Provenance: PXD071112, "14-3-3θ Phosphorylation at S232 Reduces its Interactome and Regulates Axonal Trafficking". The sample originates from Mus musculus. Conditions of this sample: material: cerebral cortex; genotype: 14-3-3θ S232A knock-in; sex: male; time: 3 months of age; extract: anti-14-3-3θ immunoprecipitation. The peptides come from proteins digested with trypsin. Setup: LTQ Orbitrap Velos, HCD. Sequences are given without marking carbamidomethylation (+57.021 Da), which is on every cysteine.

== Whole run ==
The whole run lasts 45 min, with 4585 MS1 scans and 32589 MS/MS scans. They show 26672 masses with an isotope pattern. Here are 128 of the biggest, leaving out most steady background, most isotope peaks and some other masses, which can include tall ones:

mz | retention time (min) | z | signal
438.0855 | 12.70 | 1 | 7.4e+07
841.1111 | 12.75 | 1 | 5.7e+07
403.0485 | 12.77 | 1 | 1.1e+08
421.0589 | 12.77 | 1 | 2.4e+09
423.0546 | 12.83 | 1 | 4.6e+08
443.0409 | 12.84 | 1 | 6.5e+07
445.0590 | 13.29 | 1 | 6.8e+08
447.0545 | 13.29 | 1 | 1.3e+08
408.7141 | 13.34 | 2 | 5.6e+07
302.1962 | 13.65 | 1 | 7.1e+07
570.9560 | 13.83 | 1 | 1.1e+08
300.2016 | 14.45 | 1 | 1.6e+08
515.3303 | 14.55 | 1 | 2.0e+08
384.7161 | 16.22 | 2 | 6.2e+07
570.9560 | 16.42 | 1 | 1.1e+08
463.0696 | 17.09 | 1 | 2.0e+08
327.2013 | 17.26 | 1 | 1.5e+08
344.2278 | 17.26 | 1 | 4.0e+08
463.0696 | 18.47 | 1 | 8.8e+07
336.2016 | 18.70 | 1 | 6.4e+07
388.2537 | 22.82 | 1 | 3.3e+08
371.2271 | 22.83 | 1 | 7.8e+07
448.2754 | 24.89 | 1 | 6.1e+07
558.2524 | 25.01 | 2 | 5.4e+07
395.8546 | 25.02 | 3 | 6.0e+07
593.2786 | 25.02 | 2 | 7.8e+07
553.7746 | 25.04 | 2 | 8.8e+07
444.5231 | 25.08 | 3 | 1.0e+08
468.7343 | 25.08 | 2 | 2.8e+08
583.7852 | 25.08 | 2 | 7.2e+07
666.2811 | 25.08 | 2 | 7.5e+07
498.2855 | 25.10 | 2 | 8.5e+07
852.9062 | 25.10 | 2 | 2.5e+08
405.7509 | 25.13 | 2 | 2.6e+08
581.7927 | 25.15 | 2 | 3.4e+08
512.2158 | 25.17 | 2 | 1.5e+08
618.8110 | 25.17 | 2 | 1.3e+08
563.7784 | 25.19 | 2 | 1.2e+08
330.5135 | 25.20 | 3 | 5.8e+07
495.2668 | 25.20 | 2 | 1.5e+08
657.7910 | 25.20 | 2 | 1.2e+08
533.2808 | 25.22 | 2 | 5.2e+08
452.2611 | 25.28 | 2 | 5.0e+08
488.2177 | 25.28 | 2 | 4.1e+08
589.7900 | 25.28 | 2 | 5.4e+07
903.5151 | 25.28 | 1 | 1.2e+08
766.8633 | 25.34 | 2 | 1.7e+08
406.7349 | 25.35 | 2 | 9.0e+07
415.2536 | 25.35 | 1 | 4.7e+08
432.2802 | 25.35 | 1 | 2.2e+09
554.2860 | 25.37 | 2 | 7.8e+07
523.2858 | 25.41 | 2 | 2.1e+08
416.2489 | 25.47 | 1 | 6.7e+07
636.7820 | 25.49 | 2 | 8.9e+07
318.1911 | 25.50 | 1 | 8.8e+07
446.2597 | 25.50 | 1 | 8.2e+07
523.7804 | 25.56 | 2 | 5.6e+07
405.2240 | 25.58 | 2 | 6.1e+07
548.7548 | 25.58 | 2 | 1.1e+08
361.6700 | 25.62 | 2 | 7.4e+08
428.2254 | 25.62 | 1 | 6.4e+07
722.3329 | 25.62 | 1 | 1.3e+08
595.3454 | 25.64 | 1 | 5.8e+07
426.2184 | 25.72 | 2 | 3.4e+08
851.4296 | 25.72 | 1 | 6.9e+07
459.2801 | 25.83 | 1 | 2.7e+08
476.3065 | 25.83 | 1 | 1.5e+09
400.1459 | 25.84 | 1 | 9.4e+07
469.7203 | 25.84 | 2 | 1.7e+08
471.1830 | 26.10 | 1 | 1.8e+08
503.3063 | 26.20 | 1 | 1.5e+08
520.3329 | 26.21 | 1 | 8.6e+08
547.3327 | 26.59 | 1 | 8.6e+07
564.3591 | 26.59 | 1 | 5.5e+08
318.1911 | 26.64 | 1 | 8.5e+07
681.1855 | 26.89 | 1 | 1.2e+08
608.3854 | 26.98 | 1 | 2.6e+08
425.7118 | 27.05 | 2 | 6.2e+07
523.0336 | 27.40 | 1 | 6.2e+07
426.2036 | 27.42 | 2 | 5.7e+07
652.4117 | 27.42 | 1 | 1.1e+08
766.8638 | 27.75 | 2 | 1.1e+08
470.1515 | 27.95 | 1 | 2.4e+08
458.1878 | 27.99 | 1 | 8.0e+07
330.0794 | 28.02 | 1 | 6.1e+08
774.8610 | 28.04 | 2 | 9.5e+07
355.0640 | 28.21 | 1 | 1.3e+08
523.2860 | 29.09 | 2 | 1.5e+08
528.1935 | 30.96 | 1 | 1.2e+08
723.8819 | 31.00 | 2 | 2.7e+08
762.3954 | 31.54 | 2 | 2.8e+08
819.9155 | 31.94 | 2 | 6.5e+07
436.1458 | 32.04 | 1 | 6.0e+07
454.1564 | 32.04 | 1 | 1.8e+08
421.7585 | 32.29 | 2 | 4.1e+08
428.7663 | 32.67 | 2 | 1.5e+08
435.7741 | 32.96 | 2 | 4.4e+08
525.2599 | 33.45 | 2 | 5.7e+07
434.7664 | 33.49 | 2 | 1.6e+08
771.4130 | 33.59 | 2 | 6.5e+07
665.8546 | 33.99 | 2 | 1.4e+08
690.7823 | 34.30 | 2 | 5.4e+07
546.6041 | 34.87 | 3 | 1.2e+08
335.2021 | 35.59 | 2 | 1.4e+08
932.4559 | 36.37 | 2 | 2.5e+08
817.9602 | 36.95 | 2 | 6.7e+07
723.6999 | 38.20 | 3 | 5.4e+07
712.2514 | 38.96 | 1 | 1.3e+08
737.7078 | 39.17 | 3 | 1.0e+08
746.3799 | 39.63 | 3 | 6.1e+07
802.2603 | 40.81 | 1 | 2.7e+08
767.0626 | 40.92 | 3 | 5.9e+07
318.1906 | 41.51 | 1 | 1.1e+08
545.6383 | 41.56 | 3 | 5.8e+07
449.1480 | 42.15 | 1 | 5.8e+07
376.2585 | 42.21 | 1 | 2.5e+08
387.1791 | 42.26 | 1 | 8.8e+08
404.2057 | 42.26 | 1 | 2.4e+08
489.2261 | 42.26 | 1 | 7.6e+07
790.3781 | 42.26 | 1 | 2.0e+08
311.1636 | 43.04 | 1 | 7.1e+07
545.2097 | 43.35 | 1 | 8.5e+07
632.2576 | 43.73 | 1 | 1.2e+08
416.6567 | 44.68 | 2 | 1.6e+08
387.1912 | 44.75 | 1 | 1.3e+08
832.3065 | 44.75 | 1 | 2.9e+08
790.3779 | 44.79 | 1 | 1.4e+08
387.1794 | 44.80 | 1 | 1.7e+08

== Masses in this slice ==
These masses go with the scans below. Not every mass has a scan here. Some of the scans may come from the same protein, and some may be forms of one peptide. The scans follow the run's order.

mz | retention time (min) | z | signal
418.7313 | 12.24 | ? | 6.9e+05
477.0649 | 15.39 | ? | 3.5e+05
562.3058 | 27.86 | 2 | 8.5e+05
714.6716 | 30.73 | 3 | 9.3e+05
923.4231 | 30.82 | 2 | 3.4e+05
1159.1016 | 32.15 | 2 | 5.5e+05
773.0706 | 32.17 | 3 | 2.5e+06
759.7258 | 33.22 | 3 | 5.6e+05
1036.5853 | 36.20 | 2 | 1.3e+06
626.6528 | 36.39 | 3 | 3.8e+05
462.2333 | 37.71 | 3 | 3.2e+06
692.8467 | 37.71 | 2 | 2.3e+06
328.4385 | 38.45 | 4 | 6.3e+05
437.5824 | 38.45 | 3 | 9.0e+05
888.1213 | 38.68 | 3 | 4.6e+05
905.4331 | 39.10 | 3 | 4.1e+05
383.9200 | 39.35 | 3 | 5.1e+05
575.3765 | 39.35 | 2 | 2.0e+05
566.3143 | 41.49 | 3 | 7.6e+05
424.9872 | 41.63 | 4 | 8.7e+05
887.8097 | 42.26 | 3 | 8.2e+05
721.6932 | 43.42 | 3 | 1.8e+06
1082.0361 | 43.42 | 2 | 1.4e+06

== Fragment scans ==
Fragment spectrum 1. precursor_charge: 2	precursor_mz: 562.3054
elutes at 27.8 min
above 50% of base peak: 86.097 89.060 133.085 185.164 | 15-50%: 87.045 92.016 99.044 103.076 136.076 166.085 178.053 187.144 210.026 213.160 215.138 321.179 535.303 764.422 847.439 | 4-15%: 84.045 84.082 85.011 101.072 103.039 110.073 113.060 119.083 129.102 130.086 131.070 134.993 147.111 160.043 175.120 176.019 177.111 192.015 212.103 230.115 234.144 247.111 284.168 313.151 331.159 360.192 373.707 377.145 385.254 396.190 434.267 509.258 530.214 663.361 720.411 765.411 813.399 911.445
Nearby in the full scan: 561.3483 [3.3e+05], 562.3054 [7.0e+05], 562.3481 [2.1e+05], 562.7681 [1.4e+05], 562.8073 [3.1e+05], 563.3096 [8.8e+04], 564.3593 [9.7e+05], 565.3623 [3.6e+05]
Labelled peaks: {"imm(L/I)": 86.097, "a2": 185.164, "b2": 213.160, "y3": 321.179, "y7": 764.422, "y5": 535.303, "y2": 234.144, "y1-H2O": 129.102, "y4": 434.267, "y8": 911.445, "y1": 147.111, "y6": 663.361, "internal-TQT-H2O": 313.151, "y1-NH3": 130.086, "b3": 360.192, "imm(Q-NH3)": 84.045, "y7-H2O++": 373.707, "internal-TQT": 331.159, "internal-M(+15.99)TQ": 377.145, "imm(Q)": 101.072}
Top hit: IVM(+15.99)TQTLSSK 0.75

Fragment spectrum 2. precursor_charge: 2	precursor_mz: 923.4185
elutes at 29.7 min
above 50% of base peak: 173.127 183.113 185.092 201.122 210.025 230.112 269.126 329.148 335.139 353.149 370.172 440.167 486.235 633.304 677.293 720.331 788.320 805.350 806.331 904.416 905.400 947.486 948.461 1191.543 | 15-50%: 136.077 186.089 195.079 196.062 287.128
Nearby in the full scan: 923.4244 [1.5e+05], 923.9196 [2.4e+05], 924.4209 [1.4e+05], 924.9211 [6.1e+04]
Labelled peaks: {"b10": 904.416, "b4": 370.172, "y12": 1191.543, "b4-NH3": 353.149, "b2": 185.092}
Top hit: SPNAPEGPGPAGMAATCMK as its M+2 isotope 0.60
Protein: Isoform 2 of 1-phosphatidylinositol 4,5-bisphosphate phosphodiesterase eta-2 (Plch2, A2AP18-2) (or a close relative), if the peptide is right

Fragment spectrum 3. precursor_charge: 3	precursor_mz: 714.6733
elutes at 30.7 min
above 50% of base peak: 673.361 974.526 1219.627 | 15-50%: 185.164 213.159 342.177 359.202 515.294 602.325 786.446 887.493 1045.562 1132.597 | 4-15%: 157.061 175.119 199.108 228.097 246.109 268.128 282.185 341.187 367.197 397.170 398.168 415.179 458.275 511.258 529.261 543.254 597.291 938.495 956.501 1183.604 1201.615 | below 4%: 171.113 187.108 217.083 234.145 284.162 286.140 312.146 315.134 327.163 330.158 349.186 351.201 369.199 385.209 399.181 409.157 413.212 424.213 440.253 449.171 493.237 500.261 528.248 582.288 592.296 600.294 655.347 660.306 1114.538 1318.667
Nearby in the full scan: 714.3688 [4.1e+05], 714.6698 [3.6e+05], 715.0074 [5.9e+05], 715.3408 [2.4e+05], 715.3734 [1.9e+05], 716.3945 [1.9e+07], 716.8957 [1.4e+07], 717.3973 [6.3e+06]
Labelled peaks: {"b9": 974.526, "b6": 673.361, "b7": 786.446, "b8": 887.493, "b11": 1132.597, "b10": 1045.562, "internal-SAS-H2O": 228.097, "internal-SAS": 246.109, "b7-NH3++": 385.209, "b6-H2O": 655.347}
Top hit: SRIQTSLTSASLGSADENSM(+15.99)A 0.85
Protein: Tuberin (Tsc2, Q61037)

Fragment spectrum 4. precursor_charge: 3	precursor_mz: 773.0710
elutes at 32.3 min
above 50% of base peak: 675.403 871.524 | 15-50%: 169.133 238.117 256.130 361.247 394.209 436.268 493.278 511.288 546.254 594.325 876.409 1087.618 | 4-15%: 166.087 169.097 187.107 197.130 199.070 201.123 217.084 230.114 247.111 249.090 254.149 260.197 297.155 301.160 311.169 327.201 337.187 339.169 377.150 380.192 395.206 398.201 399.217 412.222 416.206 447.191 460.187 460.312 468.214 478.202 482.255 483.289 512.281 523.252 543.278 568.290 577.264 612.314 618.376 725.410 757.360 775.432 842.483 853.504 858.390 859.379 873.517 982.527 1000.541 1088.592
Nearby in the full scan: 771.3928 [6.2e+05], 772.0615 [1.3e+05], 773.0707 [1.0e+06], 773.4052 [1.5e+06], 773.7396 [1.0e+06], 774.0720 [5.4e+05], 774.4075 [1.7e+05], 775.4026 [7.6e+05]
Labelled peaks: {"y9": 871.524, "y7": 675.403, "internal-PV-CO": 169.133, "internal-PAS-H2O": 238.117, "internal-PAS": 256.130, "b8": 876.409, "y11": 1087.618, "y3": 361.247, "y9++": 436.268, "internal-PVGGTV": 511.288, "b5": 546.254, "internal-PV": 197.130, "internal-PVGGT": 412.222, "internal-PA": 169.097, "b8-H2O": 858.390, "b4": 399.217, "internal-QTPA": 398.201, "y2": 260.197, "internal-M(+15.99)TQ": 377.150, "internal-PVGG": 311.169, "y6": 618.376, "b8-NH3": 859.379, "internal-TQ": 230.114, "y20-H2O++": 1000.541, "internal-PVG": 254.149, "internal-SV": 187.107, "y4": 460.312, "internal-VM(+15.99)": 247.111, "internal-SE": 217.084, "y9-H2O": 853.504, "internal-SE-H2O": 199.070, "internal-TV": 201.123, "b7-H2O": 757.360, "internal-M(+15.99)T": 249.090}
Top hit: ADIVM(+15.99)TQTPASVSEPVGGTVTIK 0.90

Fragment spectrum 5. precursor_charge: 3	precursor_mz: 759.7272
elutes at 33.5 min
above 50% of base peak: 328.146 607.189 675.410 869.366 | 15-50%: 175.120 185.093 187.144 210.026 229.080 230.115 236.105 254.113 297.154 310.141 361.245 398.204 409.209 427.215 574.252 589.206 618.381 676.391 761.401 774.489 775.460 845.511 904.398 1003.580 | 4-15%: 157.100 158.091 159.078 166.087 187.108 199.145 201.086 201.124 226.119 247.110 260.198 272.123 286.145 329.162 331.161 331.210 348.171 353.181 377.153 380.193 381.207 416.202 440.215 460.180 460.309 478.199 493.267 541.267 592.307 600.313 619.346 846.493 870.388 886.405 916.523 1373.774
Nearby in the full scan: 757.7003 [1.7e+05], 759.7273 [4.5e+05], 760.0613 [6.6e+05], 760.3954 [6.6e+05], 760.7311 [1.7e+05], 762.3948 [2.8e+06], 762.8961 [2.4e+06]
Labelled peaks: {"y7": 675.410, "b3": 328.146, "y9": 845.511, "y11": 1003.580, "b8": 904.398, "y3": 361.245, "internal-PSS-H2O": 254.113, "b4": 427.215, "internal-SAA": 230.115, "y6": 618.381, "b3-H2O": 310.141, "b5": 574.252, "b4-H2O": 409.209, "internal-M(+15.99)TQT": 478.199, "y2": 260.198, "b8-H2O": 886.405, "internal-PSS": 272.123, "y4": 460.309, "internal-TQT": 331.161, "y15": 1373.774}
Top hit: (+27.99)-ADIVM(+15.99)TQTPSSVSAAVGGTVTIK 0.75

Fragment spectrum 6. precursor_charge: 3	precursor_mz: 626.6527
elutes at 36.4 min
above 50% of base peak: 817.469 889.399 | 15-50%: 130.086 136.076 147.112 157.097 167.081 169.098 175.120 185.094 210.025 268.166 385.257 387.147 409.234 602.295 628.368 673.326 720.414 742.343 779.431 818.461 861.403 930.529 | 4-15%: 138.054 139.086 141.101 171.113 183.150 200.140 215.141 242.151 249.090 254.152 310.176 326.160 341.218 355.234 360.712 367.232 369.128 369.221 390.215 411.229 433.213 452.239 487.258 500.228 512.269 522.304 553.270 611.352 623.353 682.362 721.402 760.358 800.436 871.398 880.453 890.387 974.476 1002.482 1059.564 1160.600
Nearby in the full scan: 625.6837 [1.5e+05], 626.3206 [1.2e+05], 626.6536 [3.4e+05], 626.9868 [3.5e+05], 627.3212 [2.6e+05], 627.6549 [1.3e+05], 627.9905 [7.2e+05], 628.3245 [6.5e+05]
Labelled peaks: {"y7": 817.469, "a2": 157.097, "y6": 720.414, "y1": 175.120, "b2": 185.094, "b4": 387.147, "y3": 385.257, "b2-H2O": 167.081, "y7++": 409.234, "y6++": 360.712, "b5": 500.228, "y7-NH3": 800.436, "y5": 623.353, "internal-IAM(+15.99)T": 433.213, "b6-H2O": 553.270}
Top hit: (+42.01)-AASDIAM(+15.99)TELPPTHPIR 0.85
Protein: 14-3-3 protein epsilon (Ywhae, P62259)

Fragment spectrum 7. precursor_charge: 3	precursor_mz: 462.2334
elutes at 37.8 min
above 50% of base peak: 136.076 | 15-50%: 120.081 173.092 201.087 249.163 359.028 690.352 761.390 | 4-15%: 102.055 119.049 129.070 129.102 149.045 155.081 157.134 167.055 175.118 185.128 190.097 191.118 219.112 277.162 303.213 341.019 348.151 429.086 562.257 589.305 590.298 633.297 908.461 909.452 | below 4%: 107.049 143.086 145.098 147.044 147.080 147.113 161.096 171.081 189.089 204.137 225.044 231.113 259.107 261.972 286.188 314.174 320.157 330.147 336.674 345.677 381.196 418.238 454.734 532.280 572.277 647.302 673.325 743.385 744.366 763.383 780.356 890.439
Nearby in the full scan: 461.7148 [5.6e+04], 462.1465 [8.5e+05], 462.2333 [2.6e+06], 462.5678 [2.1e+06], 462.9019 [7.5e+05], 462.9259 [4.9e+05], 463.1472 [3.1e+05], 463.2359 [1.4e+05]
Labelled peaks: {"imm(Y)": 136.076, "imm(F)": 120.081, "a2": 249.163, "y6": 690.352, "internal-AE": 201.087, "internal-AT": 173.092, "y7": 761.390, "y5": 589.305, "y2": 303.213, "y8": 908.461, "internal-LA": 185.128, "internal-FA-CO": 191.118, "y1-H2O": 129.102, "internal-LA-CO": 157.134, "internal-AT-H2O": 155.081, "imm(E)": 102.055, "internal-FA": 219.112, "y6++": 345.677, "y7++": 381.196, "y4": 532.280, "y3": 418.238, "y5-NH3": 572.277, "y6-NH3": 673.325, "y7-NH3": 744.366, "y8++": 454.734, "y2-NH3": 286.188, "y7-H2O": 743.385, "y1": 147.113, "internal-AT-CO": 145.098, "y8-H2O": 890.439, "y6-H2O++": 336.674}
Top hit: YLAEFATGNDRK 0.99
Protein: 14-3-3 protein epsilon (Ywhae, P62259)

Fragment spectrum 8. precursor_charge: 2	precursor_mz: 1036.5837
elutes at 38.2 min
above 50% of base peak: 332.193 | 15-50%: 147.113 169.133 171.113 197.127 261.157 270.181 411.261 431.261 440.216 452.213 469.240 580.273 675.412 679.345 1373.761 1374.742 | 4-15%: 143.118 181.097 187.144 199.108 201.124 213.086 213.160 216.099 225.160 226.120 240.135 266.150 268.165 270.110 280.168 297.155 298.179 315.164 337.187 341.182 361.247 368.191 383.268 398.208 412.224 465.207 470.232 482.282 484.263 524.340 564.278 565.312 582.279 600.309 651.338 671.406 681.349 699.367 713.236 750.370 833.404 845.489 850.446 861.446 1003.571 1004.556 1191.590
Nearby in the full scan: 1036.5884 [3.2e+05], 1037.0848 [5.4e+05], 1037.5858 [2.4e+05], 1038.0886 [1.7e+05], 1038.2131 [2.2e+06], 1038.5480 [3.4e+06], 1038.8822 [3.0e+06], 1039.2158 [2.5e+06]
Labelled peaks: none made
Top hit: no peptide assigned

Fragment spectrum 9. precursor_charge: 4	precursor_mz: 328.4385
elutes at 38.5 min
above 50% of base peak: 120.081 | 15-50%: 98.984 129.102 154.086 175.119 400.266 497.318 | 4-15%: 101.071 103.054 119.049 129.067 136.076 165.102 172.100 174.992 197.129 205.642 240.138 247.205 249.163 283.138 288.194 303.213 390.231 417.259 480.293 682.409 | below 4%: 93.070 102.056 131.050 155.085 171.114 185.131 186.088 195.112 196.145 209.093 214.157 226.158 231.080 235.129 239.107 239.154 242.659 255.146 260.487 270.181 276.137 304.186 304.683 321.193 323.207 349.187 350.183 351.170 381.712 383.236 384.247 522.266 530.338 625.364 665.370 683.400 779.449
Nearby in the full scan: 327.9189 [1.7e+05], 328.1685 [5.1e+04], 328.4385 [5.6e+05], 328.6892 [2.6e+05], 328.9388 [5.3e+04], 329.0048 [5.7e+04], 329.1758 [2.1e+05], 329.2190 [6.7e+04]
Labelled peaks: {"imm(F)": 120.081, "y4": 497.318, "y1": 175.119, "y3": 400.266, "y6": 682.409, "y4++": 249.163, "y7++": 390.231, "internal-PGQ": 283.138, "imm(Q)": 101.071, "y2": 303.213, "y4-NH3": 480.293, "y7": 779.449, "y5-NH3++": 304.683, "y3-NH3": 383.236, "internal-PP": 195.112, "b2": 276.137, "internal-GQ": 186.088, "y7-NH3++": 381.712, "y6-NH3": 665.370, "y7+++": 260.487, "internal-PPK": 323.207}
Top hit: FQQKPGQPPKR 0.99

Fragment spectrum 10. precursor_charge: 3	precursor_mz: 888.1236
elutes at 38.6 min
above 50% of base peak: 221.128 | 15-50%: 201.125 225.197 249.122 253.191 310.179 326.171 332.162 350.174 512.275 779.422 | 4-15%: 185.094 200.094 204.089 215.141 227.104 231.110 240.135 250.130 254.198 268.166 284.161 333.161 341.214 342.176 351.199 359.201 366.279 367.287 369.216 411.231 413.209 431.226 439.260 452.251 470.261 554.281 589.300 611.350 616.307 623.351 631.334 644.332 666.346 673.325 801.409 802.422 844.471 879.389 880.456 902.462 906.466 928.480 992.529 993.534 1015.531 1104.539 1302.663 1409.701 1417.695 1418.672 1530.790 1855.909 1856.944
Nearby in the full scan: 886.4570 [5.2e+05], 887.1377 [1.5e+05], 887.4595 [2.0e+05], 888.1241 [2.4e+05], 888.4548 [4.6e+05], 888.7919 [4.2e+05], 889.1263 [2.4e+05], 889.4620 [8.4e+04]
Labelled peaks: none made
Top hit: not identified

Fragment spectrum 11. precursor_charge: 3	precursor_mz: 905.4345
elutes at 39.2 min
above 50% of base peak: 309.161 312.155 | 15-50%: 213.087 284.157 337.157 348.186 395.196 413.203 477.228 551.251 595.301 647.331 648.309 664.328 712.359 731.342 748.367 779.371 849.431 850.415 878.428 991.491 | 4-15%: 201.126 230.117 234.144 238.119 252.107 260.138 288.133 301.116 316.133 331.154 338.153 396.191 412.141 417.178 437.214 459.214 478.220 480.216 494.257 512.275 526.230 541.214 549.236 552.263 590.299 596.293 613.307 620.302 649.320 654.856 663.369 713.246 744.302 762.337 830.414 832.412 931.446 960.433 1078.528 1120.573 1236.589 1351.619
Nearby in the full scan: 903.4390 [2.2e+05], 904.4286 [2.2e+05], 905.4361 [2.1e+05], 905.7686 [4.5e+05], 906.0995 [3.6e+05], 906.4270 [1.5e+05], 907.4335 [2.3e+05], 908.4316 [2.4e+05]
Labelled peaks: {"a2": 309.161, "internal-PDV": 312.155, "b2": 337.157, "b6-H2O": 731.342, "y6": 647.331, "y8": 849.431, "b5": 648.309, "y3": 348.186, "y4": 477.228, "internal-PDVT": 413.203, "y4-H2O": 459.214, "b4": 549.236, "a5": 620.302, "y4-H2O++": 230.117, "internal-TWE": 417.178, "b8-H2O": 931.446, "y10": 1078.528, "y8-NH3": 832.412, "y2": 234.144, "b7-H2O": 830.414, "y13": 1351.619, "y11++": 590.299, "y12": 1236.589}
Top hit: (+26.02)-YFPDVTVTWEVDGTTQTTGIENSK 0.85

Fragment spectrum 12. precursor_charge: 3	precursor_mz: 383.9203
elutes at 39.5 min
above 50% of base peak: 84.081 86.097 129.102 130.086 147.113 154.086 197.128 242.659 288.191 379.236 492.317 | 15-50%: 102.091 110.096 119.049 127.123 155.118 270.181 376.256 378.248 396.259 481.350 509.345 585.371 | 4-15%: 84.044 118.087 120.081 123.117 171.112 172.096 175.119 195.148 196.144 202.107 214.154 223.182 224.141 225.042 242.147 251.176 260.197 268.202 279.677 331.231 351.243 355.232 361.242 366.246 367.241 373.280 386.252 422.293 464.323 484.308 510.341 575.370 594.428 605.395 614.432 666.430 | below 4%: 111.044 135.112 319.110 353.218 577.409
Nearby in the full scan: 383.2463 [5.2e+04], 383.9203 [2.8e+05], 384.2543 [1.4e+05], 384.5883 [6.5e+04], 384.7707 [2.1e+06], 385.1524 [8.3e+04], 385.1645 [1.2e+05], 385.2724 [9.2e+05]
Labelled peaks: {"imm(L/I)": 86.097, "imm(K-NH3)": 84.081, "y1-NH3": 130.086, "y1": 147.113, "b4++": 242.659, "y1-H2O": 129.102, "precursor-NH3+++": 378.248, "y2": 260.197, "b4": 484.308, "y4": 510.341, "imm(E-H2O)": 84.044, "y5": 666.430, "y3": 373.280}
Top hit: ILEKRHIIK 0.98
Protein: 3-phosphoinositide-dependent protein kinase 1 (Pdpk1, Q9Z2A0)

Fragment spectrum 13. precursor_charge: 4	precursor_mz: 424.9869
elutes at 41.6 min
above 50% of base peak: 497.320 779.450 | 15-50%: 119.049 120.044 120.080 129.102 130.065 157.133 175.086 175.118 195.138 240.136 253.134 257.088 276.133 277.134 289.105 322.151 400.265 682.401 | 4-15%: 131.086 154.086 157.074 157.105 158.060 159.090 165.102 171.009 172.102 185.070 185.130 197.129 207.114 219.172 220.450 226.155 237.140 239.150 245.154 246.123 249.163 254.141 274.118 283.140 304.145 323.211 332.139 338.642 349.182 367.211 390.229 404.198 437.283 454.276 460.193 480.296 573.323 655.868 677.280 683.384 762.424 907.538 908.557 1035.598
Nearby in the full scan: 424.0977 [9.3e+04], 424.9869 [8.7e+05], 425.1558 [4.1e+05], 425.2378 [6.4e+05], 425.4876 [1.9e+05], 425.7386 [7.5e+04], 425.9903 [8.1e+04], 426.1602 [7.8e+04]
Relative to scan 9, the neutral mass is about 386.19 Da heavier. Shared peaks include that scan's y1, y3, y4, y4++, y6, y7 and y7++.
Labelled peaks: {"y7": 779.450, "y4": 497.320, "imm(F)": 120.080, "y1": 175.118, "y3": 400.265, "y6": 682.401, "internal-PGQ": 283.140, "y8": 907.538, "y7++": 390.229, "y4-NH3": 480.296, "y4++": 249.163, "y9": 1035.598, "imm(W)": 159.090, "y7-NH3": 762.424, "y8++": 454.276, "y11++": 655.868}
Top hit: LSWFQQKPGQPPKR 0.99

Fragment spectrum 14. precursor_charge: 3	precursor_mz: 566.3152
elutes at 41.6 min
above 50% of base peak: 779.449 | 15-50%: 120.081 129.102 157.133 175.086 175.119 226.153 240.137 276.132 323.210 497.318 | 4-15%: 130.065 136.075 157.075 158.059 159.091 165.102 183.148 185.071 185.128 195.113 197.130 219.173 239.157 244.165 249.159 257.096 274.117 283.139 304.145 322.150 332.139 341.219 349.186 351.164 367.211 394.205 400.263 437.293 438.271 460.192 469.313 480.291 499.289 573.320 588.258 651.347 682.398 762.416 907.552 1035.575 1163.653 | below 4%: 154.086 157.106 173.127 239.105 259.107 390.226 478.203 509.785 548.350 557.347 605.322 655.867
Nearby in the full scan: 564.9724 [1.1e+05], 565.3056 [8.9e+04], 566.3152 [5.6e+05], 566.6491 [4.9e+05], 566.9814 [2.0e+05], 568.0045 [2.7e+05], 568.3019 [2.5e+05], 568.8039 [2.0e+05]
Same neutral mass as scan 13, in a different charge state and at about the same time. Recurring here: scan 13's y3, y4, y4++, y6, y7, y7++, y8 and y11++.
Labelled peaks: {"y7": 779.449, "y4": 497.318, "y1": 175.119, "imm(F)": 120.081, "y8": 907.552, "internal-PGQ": 283.139, "y6": 682.398, "y4-NH3": 480.291, "imm(W)": 159.091, "y3": 400.263, "y7-NH3": 762.416, "y4++": 249.159, "y10": 1163.653, "y7++": 390.226, "a2": 173.127, "y11++": 655.867, "y9-NH3++": 509.785}
Top hit: LSWFQQKPGQPPKR 0.99

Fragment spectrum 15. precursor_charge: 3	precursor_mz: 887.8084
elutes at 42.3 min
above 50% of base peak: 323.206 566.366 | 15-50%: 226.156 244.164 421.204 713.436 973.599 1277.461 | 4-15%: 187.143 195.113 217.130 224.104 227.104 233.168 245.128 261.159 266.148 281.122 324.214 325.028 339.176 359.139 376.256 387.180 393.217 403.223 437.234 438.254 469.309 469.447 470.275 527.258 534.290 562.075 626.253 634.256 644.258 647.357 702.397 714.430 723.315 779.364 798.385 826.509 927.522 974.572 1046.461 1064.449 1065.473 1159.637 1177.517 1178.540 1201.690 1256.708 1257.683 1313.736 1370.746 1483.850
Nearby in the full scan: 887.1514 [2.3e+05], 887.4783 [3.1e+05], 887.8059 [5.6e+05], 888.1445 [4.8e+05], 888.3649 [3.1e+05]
Labelled peaks: {"y5": 566.366, "internal-PPK": 323.206, "y2-H2O": 226.156, "y8": 973.599, "y2": 244.164, "y6": 713.436, "y4": 469.309, "internal-PAP": 266.148, "b9": 1065.473, "y14": 1483.850, "y12": 1313.736, "y7": 826.509, "b10": 1178.540, "internal-FPPK": 470.275}
Top hit: PCPRCPAPELLGGPSVFLFPPKPK 0.90
Protein: IgG3 (IGHG3, A0A4E9FT70)

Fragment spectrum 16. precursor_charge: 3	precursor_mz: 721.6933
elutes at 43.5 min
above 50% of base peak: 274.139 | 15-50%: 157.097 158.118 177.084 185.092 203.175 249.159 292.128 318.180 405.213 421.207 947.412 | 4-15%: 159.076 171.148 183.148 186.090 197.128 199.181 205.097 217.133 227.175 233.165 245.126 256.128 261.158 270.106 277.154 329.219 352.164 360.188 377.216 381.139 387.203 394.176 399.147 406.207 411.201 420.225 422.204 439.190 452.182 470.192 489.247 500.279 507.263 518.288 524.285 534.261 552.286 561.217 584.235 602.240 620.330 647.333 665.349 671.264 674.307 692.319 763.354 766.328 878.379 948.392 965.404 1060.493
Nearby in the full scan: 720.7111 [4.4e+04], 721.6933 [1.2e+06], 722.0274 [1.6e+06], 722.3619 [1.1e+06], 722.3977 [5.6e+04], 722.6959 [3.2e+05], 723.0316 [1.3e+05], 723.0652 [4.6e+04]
Labelled peaks: {"y3": 274.139, "internal-YQ": 292.128, "internal-PS": 185.092, "b3": 405.213, "a2": 249.159, "y4": 421.207, "internal-PS-CO": 157.097, "internal-GFL": 318.180, "y2": 177.084, "b9-H2O": 947.412, "internal-IF": 261.158, "b2": 277.154, "internal-FP": 245.126, "b3-H2O": 387.203, "b6-H2O": 674.307, "b9": 965.404, "internal-FP-CO": 217.133, "b9-NH3": 948.392, "y3-H2O": 256.128, "internal-GF": 205.097, "a3": 377.216, "b8": 878.379, "internal-LI": 227.175, "b6": 692.319, "y2-H2O": 159.076, "b7": 763.354, "internal-FSGF": 439.190, "b10-H2O": 1060.493}
Top hit: IYQGTEADSIFSGFLIFPSA 0.90
Protein: Complement C1q subcomponent subunit A (C1qa, P98086)

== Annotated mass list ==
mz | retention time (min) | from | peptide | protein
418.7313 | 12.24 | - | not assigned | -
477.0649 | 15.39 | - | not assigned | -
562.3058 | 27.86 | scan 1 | IVM(+15.99)TQTLSSK (uncertain) | -
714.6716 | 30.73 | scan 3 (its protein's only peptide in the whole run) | SRIQTSLTSASLGSADENSM(+15.99)A | Tsc2 (rests on one peptide)
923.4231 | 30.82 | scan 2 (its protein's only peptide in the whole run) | SPNAPEGPGPAGMAATCMK as its M+2 isotope (uncertain) | Plch2 (or a close relative), if the peptide is right (rests on one peptide)
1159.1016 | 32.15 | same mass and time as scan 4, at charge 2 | ADIVM(+15.99)TQTPASVSEPVGGTVTIK | -
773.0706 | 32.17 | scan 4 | ADIVM(+15.99)TQTPASVSEPVGGTVTIK | -
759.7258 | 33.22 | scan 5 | (+27.99)-ADIVM(+15.99)TQTPSSVSAAVGGTVTIK (uncertain) | -
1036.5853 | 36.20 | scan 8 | not assigned | -
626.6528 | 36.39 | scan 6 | (+42.01)-AASDIAM(+15.99)TELPPTHPIR | Ywhae
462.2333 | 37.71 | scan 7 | YLAEFATGNDRK | Ywhae
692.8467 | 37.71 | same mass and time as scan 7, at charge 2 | YLAEFATGNDRK | Ywhae
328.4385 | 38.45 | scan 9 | FQQKPGQPPKR | -
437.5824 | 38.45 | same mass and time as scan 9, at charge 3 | FQQKPGQPPKR | -
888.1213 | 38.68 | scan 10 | not assigned | -
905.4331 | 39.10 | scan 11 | (+26.02)-YFPDVTVTWEVDGTTQTTGIENSK | -
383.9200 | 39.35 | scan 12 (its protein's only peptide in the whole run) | ILEKRHIIK | Pdpk1 (rests on one peptide)
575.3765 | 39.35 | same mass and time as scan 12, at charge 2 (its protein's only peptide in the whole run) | ILEKRHIIK | Pdpk1 (rests on one peptide)
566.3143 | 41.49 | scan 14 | LSWFQQKPGQPPKR | -
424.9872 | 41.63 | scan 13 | LSWFQQKPGQPPKR | -
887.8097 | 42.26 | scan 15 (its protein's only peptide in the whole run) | PCPRCPAPELLGGPSVFLFPPKPK | IGHG3 (rests on one peptide)
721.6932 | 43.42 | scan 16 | IYQGTEADSIFSGFLIFPSA | C1qa
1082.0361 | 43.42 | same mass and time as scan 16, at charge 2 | IYQGTEADSIFSGFLIFPSA | C1qa

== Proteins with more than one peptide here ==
- Scans 6 and 7: 2 peptides of 14-3-3 protein epsilon (Ywhae, P62259). These scans cover residues 131-142 and 154-170 of its 255 residues.